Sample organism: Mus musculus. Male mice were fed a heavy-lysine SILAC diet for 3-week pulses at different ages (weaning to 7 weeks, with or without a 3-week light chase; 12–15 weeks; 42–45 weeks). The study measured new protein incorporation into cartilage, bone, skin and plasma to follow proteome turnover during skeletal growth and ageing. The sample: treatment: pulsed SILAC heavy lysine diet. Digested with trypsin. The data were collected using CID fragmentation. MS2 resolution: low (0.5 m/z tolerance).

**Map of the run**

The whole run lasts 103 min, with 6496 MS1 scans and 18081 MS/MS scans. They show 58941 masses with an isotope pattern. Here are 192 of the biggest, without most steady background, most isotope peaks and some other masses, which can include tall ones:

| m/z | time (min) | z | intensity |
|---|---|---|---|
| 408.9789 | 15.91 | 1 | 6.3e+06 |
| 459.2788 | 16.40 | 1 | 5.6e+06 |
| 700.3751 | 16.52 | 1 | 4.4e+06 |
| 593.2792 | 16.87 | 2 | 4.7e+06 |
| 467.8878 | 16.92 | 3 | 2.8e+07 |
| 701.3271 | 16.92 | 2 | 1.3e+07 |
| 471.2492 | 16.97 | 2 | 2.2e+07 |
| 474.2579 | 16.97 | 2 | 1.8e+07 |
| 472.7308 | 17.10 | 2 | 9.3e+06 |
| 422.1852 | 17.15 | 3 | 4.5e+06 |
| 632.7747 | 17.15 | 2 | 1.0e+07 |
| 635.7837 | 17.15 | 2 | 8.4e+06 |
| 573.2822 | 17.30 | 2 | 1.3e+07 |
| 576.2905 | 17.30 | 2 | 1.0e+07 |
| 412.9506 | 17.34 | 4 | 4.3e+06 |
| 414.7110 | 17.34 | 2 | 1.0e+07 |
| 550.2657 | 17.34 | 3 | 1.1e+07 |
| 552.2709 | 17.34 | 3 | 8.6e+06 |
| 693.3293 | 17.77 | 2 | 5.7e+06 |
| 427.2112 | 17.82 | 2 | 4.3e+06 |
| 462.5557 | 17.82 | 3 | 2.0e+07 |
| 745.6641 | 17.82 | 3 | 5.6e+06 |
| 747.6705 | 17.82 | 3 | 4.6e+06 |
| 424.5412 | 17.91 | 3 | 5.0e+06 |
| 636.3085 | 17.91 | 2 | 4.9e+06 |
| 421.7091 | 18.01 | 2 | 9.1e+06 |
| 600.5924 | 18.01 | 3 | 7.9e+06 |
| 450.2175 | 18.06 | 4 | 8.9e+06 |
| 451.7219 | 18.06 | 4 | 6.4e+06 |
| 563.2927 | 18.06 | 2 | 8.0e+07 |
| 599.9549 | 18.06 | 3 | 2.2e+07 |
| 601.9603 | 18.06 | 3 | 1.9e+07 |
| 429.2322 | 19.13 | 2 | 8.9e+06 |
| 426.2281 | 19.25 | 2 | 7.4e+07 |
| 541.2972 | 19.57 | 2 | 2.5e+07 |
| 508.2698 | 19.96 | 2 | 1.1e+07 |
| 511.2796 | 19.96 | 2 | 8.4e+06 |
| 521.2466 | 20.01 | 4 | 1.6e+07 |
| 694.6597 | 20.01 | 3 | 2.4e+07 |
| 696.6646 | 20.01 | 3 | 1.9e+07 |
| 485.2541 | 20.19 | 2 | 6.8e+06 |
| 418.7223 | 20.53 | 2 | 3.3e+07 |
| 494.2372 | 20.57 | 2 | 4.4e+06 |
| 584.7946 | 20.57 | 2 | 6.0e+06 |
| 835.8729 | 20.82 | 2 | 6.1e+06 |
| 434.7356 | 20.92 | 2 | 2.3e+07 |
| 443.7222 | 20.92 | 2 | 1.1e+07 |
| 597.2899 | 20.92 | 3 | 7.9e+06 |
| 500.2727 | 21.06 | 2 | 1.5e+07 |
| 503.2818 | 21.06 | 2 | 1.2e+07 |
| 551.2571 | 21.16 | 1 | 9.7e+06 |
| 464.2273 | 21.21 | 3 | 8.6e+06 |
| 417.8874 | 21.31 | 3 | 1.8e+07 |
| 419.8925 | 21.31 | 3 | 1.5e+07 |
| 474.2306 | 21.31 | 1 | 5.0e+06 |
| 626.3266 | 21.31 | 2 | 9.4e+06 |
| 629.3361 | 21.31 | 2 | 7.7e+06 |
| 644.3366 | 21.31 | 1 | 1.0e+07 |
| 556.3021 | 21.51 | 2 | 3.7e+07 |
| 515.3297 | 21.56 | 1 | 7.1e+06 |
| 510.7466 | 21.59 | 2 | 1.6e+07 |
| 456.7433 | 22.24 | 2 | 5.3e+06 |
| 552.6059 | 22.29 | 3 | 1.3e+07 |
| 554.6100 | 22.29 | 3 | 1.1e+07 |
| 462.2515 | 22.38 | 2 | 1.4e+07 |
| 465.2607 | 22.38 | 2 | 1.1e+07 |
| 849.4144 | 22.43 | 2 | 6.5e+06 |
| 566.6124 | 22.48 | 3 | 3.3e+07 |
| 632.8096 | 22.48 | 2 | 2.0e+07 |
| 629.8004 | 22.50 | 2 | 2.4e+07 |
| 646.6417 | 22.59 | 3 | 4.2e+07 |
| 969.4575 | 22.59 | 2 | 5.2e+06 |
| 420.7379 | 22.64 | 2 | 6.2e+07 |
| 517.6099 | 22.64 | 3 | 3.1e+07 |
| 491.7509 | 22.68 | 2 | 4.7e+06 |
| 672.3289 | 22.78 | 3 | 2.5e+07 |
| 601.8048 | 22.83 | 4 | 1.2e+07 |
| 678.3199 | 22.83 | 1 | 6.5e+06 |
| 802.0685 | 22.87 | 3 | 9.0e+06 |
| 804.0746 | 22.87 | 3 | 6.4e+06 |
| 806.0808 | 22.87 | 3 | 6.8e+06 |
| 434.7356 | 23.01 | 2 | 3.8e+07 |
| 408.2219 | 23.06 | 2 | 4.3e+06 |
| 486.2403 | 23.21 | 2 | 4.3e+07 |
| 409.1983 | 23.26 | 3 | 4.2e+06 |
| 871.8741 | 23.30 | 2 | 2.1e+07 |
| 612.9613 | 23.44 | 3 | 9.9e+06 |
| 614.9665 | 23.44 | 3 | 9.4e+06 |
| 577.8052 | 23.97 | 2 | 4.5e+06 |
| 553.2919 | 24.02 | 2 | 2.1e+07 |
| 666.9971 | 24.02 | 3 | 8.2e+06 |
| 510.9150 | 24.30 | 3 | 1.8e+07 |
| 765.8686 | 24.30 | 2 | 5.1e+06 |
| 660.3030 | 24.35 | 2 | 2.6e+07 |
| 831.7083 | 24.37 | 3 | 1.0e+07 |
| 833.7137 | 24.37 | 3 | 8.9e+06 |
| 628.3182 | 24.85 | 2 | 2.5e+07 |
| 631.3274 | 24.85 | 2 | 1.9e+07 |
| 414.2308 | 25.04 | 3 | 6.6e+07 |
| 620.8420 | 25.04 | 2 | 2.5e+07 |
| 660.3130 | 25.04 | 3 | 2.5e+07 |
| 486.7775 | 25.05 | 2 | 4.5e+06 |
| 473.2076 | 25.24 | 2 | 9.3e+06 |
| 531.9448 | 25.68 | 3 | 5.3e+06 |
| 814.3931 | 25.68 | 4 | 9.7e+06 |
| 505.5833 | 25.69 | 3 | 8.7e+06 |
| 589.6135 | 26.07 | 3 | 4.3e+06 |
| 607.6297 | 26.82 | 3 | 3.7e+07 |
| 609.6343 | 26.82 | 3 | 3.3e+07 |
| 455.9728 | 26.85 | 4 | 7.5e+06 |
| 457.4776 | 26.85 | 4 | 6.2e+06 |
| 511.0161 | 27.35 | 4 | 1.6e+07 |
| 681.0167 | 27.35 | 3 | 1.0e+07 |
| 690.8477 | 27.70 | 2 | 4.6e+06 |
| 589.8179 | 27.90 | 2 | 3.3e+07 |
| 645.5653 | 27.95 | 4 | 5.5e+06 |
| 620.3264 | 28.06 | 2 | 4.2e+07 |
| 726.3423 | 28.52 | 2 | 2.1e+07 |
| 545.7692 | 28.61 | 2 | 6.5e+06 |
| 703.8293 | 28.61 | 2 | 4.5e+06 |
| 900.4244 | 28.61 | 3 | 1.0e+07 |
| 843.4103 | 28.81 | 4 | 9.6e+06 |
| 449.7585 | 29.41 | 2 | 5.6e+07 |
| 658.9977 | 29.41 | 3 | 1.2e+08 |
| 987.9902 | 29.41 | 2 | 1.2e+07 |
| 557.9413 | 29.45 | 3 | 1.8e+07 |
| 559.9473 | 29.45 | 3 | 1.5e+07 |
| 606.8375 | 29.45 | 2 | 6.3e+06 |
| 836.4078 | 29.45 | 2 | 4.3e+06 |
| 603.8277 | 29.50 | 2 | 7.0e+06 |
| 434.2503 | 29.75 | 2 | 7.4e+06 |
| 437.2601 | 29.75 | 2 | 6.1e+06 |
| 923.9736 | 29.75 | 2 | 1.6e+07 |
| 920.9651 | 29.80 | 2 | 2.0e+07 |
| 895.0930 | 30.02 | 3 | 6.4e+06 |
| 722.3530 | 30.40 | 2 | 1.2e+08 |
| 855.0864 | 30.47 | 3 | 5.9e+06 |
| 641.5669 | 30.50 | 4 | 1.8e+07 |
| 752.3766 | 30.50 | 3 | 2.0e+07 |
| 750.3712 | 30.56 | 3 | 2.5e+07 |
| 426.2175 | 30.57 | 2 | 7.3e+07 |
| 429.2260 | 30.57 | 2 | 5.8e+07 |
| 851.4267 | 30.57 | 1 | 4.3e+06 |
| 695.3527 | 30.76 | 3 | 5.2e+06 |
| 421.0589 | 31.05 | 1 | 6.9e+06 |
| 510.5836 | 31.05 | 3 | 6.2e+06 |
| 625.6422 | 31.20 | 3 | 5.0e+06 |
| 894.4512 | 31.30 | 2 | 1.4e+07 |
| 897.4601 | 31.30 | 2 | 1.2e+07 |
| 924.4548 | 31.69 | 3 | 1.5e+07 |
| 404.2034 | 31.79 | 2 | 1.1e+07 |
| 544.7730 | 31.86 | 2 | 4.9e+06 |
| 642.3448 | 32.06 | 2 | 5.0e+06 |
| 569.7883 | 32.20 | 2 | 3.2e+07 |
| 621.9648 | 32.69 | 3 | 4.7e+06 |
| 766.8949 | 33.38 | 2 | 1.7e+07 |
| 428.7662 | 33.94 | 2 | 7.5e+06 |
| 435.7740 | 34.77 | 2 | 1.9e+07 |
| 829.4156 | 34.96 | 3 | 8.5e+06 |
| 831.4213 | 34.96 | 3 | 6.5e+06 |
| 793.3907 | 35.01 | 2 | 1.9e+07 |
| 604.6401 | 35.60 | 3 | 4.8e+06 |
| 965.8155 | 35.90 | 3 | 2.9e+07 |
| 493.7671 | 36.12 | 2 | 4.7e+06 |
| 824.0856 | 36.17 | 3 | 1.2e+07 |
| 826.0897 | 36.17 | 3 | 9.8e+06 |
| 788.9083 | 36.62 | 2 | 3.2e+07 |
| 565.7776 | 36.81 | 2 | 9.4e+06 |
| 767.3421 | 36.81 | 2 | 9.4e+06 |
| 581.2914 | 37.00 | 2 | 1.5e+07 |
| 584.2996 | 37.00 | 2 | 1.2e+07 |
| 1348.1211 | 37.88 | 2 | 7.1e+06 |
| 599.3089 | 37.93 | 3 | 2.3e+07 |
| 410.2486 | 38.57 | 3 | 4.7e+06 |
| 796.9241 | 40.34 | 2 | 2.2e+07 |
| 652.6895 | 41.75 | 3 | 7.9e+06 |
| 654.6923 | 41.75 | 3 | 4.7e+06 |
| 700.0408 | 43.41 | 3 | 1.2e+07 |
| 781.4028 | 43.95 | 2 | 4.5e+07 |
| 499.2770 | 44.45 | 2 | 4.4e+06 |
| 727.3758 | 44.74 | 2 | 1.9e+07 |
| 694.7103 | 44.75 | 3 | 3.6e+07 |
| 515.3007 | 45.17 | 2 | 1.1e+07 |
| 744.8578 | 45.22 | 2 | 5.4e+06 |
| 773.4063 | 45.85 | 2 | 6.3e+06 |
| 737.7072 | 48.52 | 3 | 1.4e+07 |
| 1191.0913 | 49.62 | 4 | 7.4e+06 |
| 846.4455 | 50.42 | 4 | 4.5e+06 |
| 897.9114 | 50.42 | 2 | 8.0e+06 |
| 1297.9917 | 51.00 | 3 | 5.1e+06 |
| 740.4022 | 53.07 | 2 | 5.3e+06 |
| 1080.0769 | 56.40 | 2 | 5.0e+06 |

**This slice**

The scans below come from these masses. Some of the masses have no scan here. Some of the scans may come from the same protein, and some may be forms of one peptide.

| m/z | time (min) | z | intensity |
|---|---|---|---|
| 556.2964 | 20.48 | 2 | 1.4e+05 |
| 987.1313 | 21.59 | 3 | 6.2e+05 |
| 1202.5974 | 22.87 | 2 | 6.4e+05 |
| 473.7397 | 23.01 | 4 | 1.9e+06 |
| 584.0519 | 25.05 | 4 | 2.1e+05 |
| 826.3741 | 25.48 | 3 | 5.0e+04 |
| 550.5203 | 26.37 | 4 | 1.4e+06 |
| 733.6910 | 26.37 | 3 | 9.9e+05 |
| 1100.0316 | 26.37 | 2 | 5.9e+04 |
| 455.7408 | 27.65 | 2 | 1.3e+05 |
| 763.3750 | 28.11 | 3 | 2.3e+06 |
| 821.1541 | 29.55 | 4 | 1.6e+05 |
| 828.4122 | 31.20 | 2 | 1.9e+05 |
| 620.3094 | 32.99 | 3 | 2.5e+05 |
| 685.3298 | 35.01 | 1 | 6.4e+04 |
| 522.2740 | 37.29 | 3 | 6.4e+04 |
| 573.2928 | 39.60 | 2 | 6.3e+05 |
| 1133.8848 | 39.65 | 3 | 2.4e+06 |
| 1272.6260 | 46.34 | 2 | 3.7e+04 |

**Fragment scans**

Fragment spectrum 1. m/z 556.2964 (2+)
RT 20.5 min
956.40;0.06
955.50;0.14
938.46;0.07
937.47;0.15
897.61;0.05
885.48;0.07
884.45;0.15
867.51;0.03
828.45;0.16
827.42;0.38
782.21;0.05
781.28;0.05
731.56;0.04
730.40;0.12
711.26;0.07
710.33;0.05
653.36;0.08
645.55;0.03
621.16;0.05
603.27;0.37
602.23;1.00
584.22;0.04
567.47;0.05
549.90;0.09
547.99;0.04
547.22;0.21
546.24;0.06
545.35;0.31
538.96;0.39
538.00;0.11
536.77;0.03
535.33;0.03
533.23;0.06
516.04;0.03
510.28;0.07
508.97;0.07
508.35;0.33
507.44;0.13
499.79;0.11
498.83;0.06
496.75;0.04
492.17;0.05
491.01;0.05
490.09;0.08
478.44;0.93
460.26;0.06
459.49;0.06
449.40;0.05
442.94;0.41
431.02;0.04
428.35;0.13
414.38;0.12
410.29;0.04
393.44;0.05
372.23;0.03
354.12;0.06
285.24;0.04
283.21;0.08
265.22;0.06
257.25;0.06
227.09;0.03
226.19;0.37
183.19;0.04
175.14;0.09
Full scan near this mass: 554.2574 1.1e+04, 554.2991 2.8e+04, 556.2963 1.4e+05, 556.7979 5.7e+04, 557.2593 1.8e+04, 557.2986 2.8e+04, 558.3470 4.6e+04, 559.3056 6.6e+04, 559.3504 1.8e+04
Putative IDs:
#1 GVAGPKGPSGER (99%)
Source protein: Collagen alpha-1(I) chain (Col1a1, P11087)
Ion assignments:
ion	m/z
y1	175.14
a4	257.25
b4	285.24
a5	354.12
y8++	414.38
y9++	442.94
y10++	478.44
b6	510.28
y5	545.35
y5 isotope	546.24
prec-H2O++	547.22
b7	567.47
y6-H2O	584.22
y6	602.23
y6 isotope	603.27
y7	730.40
y7 isotope	731.56
y8	827.42
y8 isotope	828.45
y9-NH3	867.51
y9	884.45
y9 isotope	885.48
b11	937.47
y10	955.50
y10 isotope	956.40

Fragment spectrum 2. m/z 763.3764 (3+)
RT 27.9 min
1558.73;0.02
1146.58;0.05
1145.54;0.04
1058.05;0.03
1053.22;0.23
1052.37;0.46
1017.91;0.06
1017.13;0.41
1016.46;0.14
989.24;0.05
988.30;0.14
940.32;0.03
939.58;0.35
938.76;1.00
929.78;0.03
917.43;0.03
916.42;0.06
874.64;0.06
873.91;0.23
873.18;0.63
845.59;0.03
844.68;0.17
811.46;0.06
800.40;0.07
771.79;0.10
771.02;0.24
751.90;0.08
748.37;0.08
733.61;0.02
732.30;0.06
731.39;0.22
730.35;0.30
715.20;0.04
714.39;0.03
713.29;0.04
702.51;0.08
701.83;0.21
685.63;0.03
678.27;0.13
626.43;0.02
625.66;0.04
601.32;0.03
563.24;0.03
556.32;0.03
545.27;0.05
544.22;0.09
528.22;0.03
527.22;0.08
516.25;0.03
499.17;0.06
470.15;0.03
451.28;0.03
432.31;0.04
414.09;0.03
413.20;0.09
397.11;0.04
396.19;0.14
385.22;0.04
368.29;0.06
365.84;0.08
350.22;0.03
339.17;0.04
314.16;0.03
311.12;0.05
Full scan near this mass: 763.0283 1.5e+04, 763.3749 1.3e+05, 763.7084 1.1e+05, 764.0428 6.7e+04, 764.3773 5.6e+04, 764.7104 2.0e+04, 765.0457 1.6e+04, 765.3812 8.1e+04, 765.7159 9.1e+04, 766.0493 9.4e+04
Putative IDs:
#1 GQAGVMGFP(+15.99)GPKGTAGEP(+15.99)GKAGER (75%)
Source protein: Collagen alpha-1(I) chain (Col1a1, P11087), if the peptide is right
Ion assignments:
ion	m/z
b4	314.16
a5	385.22
b5-NH3	396.19
b5-NH3 isotope	397.11
b5	413.20
b5 isotope	414.09
y4	432.31
a6	516.25
b6-NH3	527.22
b6-NH3 isotope	528.22
b6	544.22
b7	601.32
y22+++	701.83
y7-NH3	713.29
y7	730.35
b8	748.37
y16++ or b17-H2O++	771.02
y17++	844.68
y18++	873.18
y9	916.42
y9 isotope	917.43
y19++	938.76
y20++	988.30
y21++	1016.46
y22++	1052.37
y12	1145.54
b17	1558.73

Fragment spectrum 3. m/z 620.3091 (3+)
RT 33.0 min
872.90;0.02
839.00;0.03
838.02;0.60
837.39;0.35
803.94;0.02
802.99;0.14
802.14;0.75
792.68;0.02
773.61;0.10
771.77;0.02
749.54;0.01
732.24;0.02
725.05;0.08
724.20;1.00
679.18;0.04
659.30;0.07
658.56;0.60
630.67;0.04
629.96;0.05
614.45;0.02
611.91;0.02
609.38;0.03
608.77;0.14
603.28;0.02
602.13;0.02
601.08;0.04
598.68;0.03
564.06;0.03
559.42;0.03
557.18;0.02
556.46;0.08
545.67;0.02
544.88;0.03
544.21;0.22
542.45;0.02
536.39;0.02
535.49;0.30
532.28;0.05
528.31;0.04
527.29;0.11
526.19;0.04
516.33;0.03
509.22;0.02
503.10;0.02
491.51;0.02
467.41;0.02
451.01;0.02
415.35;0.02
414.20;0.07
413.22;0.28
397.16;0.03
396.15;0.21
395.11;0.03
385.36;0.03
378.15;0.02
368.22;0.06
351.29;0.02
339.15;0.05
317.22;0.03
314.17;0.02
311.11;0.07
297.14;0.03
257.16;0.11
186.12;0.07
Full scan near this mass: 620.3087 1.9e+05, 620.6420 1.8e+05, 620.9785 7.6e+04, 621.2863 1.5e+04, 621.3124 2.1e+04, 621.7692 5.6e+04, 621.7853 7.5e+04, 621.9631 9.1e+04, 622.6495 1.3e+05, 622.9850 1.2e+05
Putative IDs:
#1 GQAGVMGFPGPKGTAGEP(+15.99)GK (70%)
Source protein: Collagen alpha-1(I) chain (Col1a1, P11087), if the peptide is right
Ion assignments:
ion	m/z
b3	257.16
b4-NH3	297.14
b4	314.17
y3	317.22
b5-NH3	396.15
b5-NH3 isotope	397.16
b5	413.22
b5 isotope	414.20
b6-NH3	527.29
b6-NH3 isotope	528.31
b6	544.21
y13++	629.96
y14++	658.56
y15++	724.20
y16++	773.61
y17++	802.14
y18++	837.39

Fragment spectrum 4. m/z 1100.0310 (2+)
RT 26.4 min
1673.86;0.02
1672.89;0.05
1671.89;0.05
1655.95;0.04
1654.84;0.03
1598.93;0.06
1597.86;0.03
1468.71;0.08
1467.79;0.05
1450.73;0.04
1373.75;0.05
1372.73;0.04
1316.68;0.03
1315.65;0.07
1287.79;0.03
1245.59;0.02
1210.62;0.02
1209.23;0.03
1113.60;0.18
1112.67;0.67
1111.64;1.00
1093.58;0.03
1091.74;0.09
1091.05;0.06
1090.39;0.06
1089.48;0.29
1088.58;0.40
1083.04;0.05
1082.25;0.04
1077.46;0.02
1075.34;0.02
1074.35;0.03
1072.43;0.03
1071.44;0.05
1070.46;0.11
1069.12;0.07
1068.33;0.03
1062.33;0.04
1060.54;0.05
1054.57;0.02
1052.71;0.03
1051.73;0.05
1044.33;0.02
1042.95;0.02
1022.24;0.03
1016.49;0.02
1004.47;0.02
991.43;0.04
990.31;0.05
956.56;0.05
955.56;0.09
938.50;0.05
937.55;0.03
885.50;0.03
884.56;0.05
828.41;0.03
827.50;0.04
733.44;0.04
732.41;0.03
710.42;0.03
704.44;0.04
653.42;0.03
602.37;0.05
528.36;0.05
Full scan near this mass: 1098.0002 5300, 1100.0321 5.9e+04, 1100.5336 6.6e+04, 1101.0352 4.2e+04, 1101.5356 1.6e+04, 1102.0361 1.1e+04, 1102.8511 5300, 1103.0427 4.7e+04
Putative IDs:
#1 GGP(+15.99)GSRGFP(+15.99)GADGVAGPKGPSGER (35%)
Source protein: Collagen alpha-1(I) chain (Col1a1, P11087), if the peptide is right
Ion assignments:
ion	m/z
y6	602.37
a8	704.44
b8	732.41
y10-H2O	937.55
y10-NH3	938.50
y10	955.56
y11	1054.57
a12	1060.54
b12-H2O	1070.46
b12	1088.58
b12 isotope	1089.48
prec-H2O++	1091.05
y12-H2O	1093.58
y12	1111.64
y12 isotope	1112.67
b15	1315.65
b15 isotope	1316.68
b16	1372.73
y16-NH3	1450.73
y16	1467.79
y18	1671.89
y18 isotope	1672.89

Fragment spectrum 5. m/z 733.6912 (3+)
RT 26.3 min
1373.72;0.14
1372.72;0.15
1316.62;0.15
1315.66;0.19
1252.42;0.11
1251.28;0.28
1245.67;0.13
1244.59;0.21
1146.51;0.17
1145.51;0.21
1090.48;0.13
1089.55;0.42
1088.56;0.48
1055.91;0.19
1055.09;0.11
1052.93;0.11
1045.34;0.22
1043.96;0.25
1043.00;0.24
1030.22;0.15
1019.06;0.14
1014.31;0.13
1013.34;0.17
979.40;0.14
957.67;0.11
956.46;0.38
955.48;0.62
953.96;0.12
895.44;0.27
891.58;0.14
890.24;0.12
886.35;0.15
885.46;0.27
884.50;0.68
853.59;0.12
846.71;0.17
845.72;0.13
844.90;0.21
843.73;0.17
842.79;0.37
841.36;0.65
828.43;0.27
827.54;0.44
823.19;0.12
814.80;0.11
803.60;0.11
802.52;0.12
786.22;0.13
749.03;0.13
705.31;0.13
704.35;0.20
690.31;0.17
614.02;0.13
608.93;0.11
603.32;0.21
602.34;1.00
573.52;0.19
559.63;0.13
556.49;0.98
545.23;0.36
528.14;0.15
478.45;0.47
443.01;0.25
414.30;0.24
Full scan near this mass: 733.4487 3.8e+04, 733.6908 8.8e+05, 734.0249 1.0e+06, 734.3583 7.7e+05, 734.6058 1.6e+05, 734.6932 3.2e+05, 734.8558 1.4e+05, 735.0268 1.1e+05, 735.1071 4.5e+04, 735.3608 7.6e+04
Compared with scan 1, the neutral mass is about 1087.47 Da heavier. The peaks in common include scan 1's y5, y6, y8, y9, y10 and y10++. Shifted by that mass: scan 1's b4 to 1372.72 (b16 here).
Putative IDs:
#1 GGP(+15.99)GSRGFP(+15.99)GADGVAGPKGPSGER (65%)
Source protein: Collagen alpha-1(I) chain (Col1a1, P11087), if the peptide is right
Ion assignments:
ion	m/z
y8++ or b9-H2O++	414.30
y10++	478.45
y5	545.23
y12++	556.49
b13++	573.52
y6	602.34
y6 isotope	603.32
y13++ or b14-H2O++	614.02
a8	704.35
y8	827.54
y9	884.50
y9 isotope	885.46
y10	955.48
y10 isotope	956.46
b23++	1013.34
y22++	1043.00
b12	1088.56
b12 isotope	1089.55
b13	1145.51
b13 isotope	1146.51
b14	1244.59
b14 isotope	1245.67
b15	1315.66
b15 isotope	1316.62
b16	1372.72
b16 isotope	1373.72

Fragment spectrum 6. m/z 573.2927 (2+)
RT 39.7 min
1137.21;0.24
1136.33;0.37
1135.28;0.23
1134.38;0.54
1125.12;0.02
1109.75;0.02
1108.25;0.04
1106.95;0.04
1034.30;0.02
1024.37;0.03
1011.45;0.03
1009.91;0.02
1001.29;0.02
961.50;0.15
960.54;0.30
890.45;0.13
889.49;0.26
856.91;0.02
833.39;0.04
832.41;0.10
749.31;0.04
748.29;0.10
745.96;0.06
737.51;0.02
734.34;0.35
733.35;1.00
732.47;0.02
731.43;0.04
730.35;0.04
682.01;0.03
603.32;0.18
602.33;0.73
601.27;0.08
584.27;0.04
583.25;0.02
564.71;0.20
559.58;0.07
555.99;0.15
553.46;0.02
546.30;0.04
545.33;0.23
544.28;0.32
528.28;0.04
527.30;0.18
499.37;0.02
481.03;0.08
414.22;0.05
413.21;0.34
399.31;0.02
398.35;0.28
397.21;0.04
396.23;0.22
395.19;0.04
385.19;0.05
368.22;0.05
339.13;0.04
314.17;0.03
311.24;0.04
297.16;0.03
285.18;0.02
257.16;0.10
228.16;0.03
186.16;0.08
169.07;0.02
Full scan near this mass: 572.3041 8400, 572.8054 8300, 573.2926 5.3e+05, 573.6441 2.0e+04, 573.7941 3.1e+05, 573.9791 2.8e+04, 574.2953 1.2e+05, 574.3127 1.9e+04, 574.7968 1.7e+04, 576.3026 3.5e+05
Putative IDs:
#1 GQAGVMGFPGPK (99%)
Source protein: Collagen alpha-1(I) chain (Col1a1, P11087)
Ion assignments:
ion	m/z
b2-NH3	169.07
b2	186.16
b3	257.16
b4-NH3	297.16
b4	314.17
a5	385.19
b5-H2O	395.19
b5-NH3	396.23
b5-NH3 isotope	397.21
y4	398.35
y4 isotope	399.31
b5	413.21
b5 isotope	414.22
y10++	481.03
y5-H2O or b6-NH3	527.30
b6	544.28
y5	545.33
y5 isotope	546.30
b7-H2O	583.25
b7-NH3	584.27
b7	601.27
y6	602.33
y6 isotope	603.32
b8-H2O	730.35
y7	733.35
y7 isotope	734.34
b8	748.29
b8 isotope	749.31
y8	832.41
y8 isotope	833.39
y9	889.49
y9 isotope	890.45
y10	960.54
y10 isotope	961.50

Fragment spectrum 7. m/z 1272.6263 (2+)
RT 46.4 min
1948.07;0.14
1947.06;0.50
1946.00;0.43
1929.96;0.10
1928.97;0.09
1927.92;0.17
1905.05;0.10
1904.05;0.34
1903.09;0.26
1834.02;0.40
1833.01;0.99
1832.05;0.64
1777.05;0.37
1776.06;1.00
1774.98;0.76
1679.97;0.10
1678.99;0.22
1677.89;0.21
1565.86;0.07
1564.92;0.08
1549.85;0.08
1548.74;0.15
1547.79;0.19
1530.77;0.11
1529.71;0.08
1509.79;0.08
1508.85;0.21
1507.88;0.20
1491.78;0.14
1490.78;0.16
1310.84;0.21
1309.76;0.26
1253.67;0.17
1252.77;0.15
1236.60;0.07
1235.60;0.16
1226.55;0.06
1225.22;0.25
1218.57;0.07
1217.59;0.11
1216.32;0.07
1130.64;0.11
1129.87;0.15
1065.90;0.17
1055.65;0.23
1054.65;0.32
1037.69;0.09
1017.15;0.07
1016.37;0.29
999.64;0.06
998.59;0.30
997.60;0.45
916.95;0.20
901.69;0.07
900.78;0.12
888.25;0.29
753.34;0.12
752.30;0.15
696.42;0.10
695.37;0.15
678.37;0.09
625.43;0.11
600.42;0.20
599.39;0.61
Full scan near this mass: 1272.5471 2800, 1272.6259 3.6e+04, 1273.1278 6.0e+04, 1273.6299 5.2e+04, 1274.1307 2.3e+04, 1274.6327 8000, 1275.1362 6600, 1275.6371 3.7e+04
Putative IDs:
#1 GNDGAVGAAGPP(+15.99)GPTGPTGPPGFPGAVGAK (85%)
Source protein: Collagen alpha-1(I) chain (Col1a1, P11087)
Ion assignments:
ion	m/z
y7	599.39
y7 isotope	600.42
b8-NH3	625.43
b9-H2O	695.37
b10-H2O	752.30
y20++	888.25
y11	997.60
y11 isotope	998.59
y24++	1016.37
y12-NH3 or b13	1037.69
y12	1054.65
y12 isotope	1055.65
y25++	1065.90
y27++	1129.87
b15-H2O	1217.59
b15	1235.60
b15 isotope	1236.60
y14	1252.77
y15	1309.76
y15 isotope	1310.84
b18	1490.78
b18 isotope	1491.78
y17	1507.88
y17 isotope	1508.85
b19-H2O	1529.71
b19-NH3	1530.77
b19	1547.79
b19 isotope	1548.74
y18	1564.92
y18 isotope	1565.86
y19	1677.89
y19 isotope	1678.99
y20	1774.98
y20 isotope	1776.06
y21	1832.05
y22	1903.09
y22 isotope	1904.05
b23-H2O	1927.92
b23	1946.00
b23 isotope	1947.06

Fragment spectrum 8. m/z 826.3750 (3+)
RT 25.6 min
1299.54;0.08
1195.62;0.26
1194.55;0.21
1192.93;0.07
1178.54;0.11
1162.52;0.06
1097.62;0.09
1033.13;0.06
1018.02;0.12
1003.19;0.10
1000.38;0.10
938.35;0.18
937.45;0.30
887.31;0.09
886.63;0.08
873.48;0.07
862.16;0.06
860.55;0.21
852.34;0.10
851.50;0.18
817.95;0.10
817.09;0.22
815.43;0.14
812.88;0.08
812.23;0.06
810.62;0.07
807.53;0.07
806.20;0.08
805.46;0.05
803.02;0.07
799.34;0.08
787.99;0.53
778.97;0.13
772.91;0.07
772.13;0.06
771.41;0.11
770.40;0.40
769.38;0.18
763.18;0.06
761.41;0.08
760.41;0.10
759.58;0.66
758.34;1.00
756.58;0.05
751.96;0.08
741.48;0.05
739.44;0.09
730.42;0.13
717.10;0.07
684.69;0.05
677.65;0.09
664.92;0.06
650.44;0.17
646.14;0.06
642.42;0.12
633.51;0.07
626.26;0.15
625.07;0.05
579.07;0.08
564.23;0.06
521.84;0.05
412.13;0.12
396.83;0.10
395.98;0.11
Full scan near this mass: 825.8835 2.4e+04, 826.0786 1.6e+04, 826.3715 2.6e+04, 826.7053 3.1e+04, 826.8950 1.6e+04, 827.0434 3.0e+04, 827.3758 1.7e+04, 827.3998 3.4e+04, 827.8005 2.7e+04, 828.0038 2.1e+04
Putative IDs:
#1 GDAGPAGPKGEPGSP(+15.99)GENGAP(+15.99)GQMGPR (20%)
#2 GDAGPAGPKGEP(+15.99)GSPGENGAP(+15.99)GQMGPR (15%)
These differ only in where the modification sits.
Source protein: Collagen alpha-1(I) chain (Col1a1, P11087), if the peptide is right
Ion assignments for the first candidate:
ion	m/z
y13++	650.44
b17-H2O++	730.42
b17++	739.44
y7	758.34
y25+++	769.38
y16++	770.40
y26+++	807.53
b20-H2O++	851.50
b20++	860.55
y9	886.63
b11	937.45
b11 isotope	938.35
y10	1000.38
b14	1178.54
y13	1299.54

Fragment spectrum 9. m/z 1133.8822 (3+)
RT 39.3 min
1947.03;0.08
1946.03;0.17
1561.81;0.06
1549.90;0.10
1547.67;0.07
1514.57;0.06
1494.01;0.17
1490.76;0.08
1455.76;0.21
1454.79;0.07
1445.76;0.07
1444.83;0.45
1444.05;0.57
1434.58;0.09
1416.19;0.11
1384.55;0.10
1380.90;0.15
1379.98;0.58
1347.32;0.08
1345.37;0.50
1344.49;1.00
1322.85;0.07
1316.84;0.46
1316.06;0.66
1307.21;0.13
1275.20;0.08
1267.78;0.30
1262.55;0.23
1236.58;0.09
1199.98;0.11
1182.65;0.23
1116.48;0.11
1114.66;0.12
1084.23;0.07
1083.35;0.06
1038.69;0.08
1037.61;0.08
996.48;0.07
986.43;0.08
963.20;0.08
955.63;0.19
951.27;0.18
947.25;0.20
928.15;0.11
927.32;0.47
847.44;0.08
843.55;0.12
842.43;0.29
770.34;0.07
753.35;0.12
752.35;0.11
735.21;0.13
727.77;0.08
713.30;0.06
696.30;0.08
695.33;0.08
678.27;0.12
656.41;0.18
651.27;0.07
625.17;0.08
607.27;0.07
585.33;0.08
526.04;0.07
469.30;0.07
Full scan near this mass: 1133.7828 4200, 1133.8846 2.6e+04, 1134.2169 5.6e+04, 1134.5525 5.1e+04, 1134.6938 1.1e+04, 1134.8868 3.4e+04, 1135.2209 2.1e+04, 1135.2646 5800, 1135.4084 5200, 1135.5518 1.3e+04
Putative IDs: no peptide assigned

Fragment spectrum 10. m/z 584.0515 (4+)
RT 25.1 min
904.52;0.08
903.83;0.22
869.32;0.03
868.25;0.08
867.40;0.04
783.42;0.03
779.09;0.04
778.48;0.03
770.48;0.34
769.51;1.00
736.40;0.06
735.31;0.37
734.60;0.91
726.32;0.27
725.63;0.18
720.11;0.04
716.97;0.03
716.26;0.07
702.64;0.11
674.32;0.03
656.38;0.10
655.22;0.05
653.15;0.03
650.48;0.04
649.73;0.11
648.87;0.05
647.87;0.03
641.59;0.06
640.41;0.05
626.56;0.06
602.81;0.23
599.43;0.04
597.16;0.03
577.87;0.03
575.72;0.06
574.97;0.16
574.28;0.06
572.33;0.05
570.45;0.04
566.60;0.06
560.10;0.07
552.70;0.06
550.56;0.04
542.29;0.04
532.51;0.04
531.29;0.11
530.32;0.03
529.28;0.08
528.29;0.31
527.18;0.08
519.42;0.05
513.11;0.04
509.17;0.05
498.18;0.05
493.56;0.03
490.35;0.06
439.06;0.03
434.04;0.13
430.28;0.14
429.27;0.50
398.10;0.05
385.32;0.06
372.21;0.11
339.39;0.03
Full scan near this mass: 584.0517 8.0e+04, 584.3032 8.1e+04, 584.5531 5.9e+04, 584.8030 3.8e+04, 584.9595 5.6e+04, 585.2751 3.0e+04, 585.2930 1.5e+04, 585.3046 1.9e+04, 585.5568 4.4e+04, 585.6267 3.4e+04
Putative IDs: no reliable match

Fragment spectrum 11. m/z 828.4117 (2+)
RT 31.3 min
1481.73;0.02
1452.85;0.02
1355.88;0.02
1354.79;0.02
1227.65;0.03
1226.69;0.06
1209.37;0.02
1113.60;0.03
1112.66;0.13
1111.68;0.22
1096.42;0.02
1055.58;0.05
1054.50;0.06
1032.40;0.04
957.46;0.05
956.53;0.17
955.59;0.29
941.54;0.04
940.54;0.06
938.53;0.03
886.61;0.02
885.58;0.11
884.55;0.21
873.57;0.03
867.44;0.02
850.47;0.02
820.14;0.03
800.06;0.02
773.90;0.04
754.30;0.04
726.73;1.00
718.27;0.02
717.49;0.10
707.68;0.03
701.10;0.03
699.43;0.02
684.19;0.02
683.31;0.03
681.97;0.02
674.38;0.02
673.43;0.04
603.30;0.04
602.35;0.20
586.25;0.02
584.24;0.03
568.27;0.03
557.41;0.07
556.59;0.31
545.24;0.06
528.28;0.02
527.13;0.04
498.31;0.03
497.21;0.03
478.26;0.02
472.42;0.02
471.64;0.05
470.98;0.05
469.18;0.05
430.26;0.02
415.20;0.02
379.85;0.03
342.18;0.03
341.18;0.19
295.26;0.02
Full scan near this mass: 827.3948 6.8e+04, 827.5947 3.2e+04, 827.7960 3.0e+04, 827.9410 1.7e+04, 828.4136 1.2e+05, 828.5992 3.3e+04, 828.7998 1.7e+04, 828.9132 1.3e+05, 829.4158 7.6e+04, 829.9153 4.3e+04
Against scan 1, this peptide measures about 544.23 Da heavier. Shared peaks include scan 1's y9 and y10. Shifted by that mass: that scan's b11 to 1481.73 (b17 here).
Putative IDs:
#1 GFPGADGVAGPKGPSGER (98%)
Source protein: Collagen alpha-1(I) chain (Col1a1, P11087)
Ion assignments:
ion	m/z
b4-H2O	341.18
y12++ or b13++	556.59
b7 or y6	602.35
a8	673.43
b8-H2O	683.31
y16-H2O++	717.49
y16++	726.73
y17++	800.06
y9	884.55
y9 isotope	885.58
y10-NH3	938.53
y10	955.59
y10 isotope	956.53
y12	1111.68
y12 isotope	1112.66
y13	1226.69
y13 isotope	1227.65
y15	1354.79
y15 isotope	1355.88
b17	1481.73

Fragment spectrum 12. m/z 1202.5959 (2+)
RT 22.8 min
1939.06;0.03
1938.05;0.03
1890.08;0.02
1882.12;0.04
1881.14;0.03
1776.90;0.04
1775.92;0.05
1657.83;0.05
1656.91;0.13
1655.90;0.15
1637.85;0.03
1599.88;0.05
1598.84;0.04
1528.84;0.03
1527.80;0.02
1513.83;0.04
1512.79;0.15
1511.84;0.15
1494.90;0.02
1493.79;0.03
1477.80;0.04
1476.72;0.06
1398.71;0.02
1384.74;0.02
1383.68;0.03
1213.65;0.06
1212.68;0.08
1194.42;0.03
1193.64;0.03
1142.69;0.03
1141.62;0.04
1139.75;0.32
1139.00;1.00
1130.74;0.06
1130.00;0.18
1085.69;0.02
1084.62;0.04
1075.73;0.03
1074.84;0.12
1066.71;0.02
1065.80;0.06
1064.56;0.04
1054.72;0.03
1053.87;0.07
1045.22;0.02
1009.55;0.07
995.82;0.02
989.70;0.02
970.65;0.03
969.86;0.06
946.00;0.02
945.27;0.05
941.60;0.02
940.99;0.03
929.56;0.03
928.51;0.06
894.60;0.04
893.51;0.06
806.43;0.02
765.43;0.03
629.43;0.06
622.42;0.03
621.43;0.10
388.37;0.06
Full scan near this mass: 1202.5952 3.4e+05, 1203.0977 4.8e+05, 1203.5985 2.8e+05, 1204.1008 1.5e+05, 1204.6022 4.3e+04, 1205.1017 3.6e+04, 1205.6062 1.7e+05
Putative IDs:
#1 GAP(+15.99)GPAGPKGSP(+15.99)GEAGRP(+15.99)GEAGLP(+15.99)GAK (70%)
Source protein: Collagen alpha-1(I) chain (Col1a1, P11087), if the peptide is right
Ion assignments:
ion	m/z
y4	388.37
b8	621.43
b8 isotope	622.42
y7	629.43
b10	806.43
b11	893.51
b11 isotope	894.60
y10	928.51
y10 isotope	929.56
y20++	940.99
y11	1084.62
y11 isotope	1085.69
y25++	1139.00
y12	1141.62
y12 isotope	1142.69
prec-H2O++	1193.64
y13	1212.68
y13 isotope	1213.65
y15	1398.71
b17	1476.72
b17 isotope	1477.80
y16-H2O	1493.79
y16-H2O isotope	1494.90
y16	1511.84
y16 isotope	1512.79
y17	1598.84
y17 isotope	1599.88
y18-H2O	1637.85
y18	1655.90
y18 isotope	1656.91
b20	1775.92
b20 isotope	1776.90
y20	1881.14
y20 isotope	1882.12
y21	1938.05
y21 isotope	1939.06

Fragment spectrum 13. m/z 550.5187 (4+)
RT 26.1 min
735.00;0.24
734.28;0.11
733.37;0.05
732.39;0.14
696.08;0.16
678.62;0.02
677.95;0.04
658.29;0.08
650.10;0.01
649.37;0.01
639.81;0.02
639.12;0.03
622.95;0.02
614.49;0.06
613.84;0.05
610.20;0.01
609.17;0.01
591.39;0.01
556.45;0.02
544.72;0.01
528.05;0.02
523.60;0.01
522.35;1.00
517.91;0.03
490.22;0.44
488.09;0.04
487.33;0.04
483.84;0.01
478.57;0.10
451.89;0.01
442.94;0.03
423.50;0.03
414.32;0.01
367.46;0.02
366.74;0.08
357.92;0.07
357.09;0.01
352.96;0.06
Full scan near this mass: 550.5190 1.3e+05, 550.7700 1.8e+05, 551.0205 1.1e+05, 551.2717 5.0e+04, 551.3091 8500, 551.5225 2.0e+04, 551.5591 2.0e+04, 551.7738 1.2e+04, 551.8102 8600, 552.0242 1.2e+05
Putative IDs:
#1 GGP(+15.99)GSRGFP(+15.99)GADGVAGPKGPSGER (65%)
Source protein: Collagen alpha-1(I) chain (Col1a1, P11087), if the peptide is right
Ion assignments:
ion	m/z
b8++	366.74
b11++	487.33
y16+++	490.22
b14++	622.95
y22+++	696.08
b8	732.39
b8 isotope	733.37
y16++	734.28

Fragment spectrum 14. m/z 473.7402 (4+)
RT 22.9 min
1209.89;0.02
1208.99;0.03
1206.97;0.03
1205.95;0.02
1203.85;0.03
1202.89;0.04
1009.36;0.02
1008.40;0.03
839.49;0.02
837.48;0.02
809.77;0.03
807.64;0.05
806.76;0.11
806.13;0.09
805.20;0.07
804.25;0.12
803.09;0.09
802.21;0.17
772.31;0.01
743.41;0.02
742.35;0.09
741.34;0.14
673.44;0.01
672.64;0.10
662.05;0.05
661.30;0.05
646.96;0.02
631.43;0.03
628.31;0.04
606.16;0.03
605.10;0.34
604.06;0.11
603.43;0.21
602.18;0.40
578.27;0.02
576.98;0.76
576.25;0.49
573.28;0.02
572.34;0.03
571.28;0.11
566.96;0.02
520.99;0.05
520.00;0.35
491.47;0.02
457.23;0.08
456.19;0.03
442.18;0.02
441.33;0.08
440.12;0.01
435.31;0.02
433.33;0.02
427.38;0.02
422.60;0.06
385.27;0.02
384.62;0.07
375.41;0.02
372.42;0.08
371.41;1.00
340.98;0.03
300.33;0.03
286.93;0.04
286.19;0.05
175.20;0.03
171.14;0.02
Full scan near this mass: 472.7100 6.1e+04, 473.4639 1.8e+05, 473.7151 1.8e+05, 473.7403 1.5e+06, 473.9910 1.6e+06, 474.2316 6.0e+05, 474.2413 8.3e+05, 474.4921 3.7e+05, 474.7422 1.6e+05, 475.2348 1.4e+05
Putative IDs:
#1 RGARGEP(+15.99)GPSGLP(+15.99)GPP(+15.99)GER (60%)
Source protein: Collagen alpha-1(I) chain (Col1a1, P11087), if the peptide is right
Ion assignments:
ion	m/z
y1	175.20
b4	441.33
b4 isotope	442.18
y4-NH3	457.23
b11++	520.00
y5	571.28
y5 isotope	572.34
b12++	576.25
y12++	576.98
y6	628.31
b14++	661.30
y7	741.34
y7 isotope	742.35
y16++	804.25
y8-NH3	837.48

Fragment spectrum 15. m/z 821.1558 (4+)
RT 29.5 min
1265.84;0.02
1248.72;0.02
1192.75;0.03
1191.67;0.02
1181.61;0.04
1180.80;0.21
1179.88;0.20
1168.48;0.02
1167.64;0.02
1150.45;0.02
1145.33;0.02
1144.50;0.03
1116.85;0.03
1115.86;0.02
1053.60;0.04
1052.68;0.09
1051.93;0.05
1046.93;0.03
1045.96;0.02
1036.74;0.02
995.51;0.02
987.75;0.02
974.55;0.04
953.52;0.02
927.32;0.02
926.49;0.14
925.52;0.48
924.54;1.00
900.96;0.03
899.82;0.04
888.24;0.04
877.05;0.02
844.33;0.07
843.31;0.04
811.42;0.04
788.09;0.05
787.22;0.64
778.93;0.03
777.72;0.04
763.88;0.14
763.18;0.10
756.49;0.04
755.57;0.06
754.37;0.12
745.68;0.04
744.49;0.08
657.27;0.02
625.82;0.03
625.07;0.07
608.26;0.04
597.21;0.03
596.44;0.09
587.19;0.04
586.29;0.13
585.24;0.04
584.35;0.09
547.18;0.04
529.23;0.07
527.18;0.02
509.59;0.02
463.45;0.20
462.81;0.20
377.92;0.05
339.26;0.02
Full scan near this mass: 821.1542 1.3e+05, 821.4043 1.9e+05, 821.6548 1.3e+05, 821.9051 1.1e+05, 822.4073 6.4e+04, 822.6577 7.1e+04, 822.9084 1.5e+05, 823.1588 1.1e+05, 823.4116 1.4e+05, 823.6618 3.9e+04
Putative IDs:
#1 AGERGLP(+15.99)GPP(+15.99)GAVGPAGKDGEAGAQGAP(+15.99)GPAGPAGER (65%)
Source protein: Collagen alpha-1(I) chain (Col1a1, P11087), if the peptide is right
Ion assignments:
ion	m/z
y10++	462.81
y5	529.23
b6	584.35
b6 isotope	585.24
y6	586.29
y6 isotope	587.19
b13++	596.44
b25+++	744.49
y8 or b8	754.37
b26+++	763.18
b27+++	787.22
y9	811.42
y10	924.54
y10 isotope	925.52
y11	995.51
y12	1052.68
y12 isotope	1053.60
b27++	1179.88
b13	1191.67
b14	1248.72

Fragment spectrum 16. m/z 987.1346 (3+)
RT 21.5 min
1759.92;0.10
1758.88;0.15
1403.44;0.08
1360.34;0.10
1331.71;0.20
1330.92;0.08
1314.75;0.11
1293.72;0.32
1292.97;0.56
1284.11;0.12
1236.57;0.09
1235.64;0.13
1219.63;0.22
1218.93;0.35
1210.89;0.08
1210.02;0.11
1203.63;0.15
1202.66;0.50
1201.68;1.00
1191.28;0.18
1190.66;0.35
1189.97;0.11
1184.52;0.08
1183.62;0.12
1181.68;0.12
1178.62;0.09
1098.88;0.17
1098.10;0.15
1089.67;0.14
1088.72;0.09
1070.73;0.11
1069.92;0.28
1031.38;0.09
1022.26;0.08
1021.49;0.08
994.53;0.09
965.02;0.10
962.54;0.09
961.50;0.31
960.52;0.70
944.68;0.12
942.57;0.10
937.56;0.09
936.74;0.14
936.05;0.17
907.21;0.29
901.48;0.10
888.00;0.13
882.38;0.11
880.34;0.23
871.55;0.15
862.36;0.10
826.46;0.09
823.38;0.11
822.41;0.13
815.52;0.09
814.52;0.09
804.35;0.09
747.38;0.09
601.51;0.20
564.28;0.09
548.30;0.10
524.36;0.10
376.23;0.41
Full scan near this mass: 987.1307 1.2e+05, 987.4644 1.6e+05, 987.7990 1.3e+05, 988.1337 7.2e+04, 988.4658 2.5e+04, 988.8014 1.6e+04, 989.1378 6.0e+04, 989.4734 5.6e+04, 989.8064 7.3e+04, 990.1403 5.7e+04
Putative IDs:
#1 GPSGPQGPSGPP(+15.99)GPKGNSGEP(+15.99)GAP(+15.99)GNKGDTGAK (40%)
Source protein: Collagen alpha-1(I) chain (Col1a1, P11087), if the peptide is right
Ion assignments:
ion	m/z
y4	376.23
b6	524.36
y6	548.30
b7-NH3	564.28
y13++	601.51
b9-H2O	747.38
b10-H2O	804.35
y18-H2O++	814.52
b10	822.41
b29+++	862.36
b20++	880.34
b11-H2O	901.48
y20++ or y31+++	936.05
b21++	936.74
y10-H2O	942.57
y10	960.52
y10 isotope	961.50
y23++	1069.92
y12	1088.72
y24++	1098.10
y13-H2O	1183.62
y13-H2O isotope	1184.52
y13	1201.68
y13 isotope	1202.66
y27++	1218.93
b29++	1292.97
b15	1314.75
y31++	1403.44
b20	1758.88
b20 isotope	1759.92

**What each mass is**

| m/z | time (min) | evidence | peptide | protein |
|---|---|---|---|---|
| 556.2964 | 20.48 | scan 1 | GVAGPKGPSGER | Col1a1 |
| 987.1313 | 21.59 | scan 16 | GPSGPQGPSGPP(+15.99)GPKGNSGEP(+15.99)GAP(+15.99)GNKGDTGAK (only a guess) | Col1a1, if the peptide is right |
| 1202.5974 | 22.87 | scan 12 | GAP(+15.99)GPAGPKGSP(+15.99)GEAGRP(+15.99)GEAGLP(+15.99)GAK (uncertain) | Col1a1, if the peptide is right |
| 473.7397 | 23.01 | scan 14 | RGARGEP(+15.99)GPSGLP(+15.99)GPP(+15.99)GER (uncertain) | Col1a1, if the peptide is right |
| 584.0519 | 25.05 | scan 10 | unassigned | - |
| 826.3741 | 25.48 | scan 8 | GDAGPAGPKGEPGSP(+15.99)GENGAP(+15.99)GQMGPR (only a guess) | Col1a1, if the peptide is right |
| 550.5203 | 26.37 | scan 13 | GGP(+15.99)GSRGFP(+15.99)GADGVAGPKGPSGER (uncertain) | Col1a1, if the peptide is right |
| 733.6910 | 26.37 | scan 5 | GGP(+15.99)GSRGFP(+15.99)GADGVAGPKGPSGER (uncertain) | Col1a1, if the peptide is right |
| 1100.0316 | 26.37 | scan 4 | GGP(+15.99)GSRGFP(+15.99)GADGVAGPKGPSGER (only a guess) | Col1a1, if the peptide is right |
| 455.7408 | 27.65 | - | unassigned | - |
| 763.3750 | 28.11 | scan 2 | GQAGVMGFP(+15.99)GPKGTAGEP(+15.99)GKAGER (uncertain) | Col1a1, if the peptide is right |
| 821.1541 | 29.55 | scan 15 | AGERGLP(+15.99)GPP(+15.99)GAVGPAGKDGEAGAQGAP(+15.99)GPAGPAGER (uncertain) | Col1a1, if the peptide is right |
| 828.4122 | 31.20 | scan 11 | GFPGADGVAGPKGPSGER | Col1a1 |
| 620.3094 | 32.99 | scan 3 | GQAGVMGFPGPKGTAGEP(+15.99)GK (uncertain) | Col1a1, if the peptide is right |
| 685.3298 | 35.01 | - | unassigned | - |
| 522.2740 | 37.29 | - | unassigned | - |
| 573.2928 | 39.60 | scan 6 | GQAGVMGFPGPK | Col1a1 |
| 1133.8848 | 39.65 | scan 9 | unassigned | - |
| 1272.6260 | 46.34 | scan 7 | GNDGAVGAAGPP(+15.99)GPTGPTGPPGFPGAVGAK | Col1a1 |

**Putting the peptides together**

- Scans 1, 6, 7 and 11: 4 peptides of Collagen alpha-1(I) chain (Col1a1, P11087). These scans cover residues 312-341, 483-500 and 564-575 of its 1453 residues. Scans 2, 3, 4, 5, 8, 12, 13, 14, 15 and 16 may belong here too.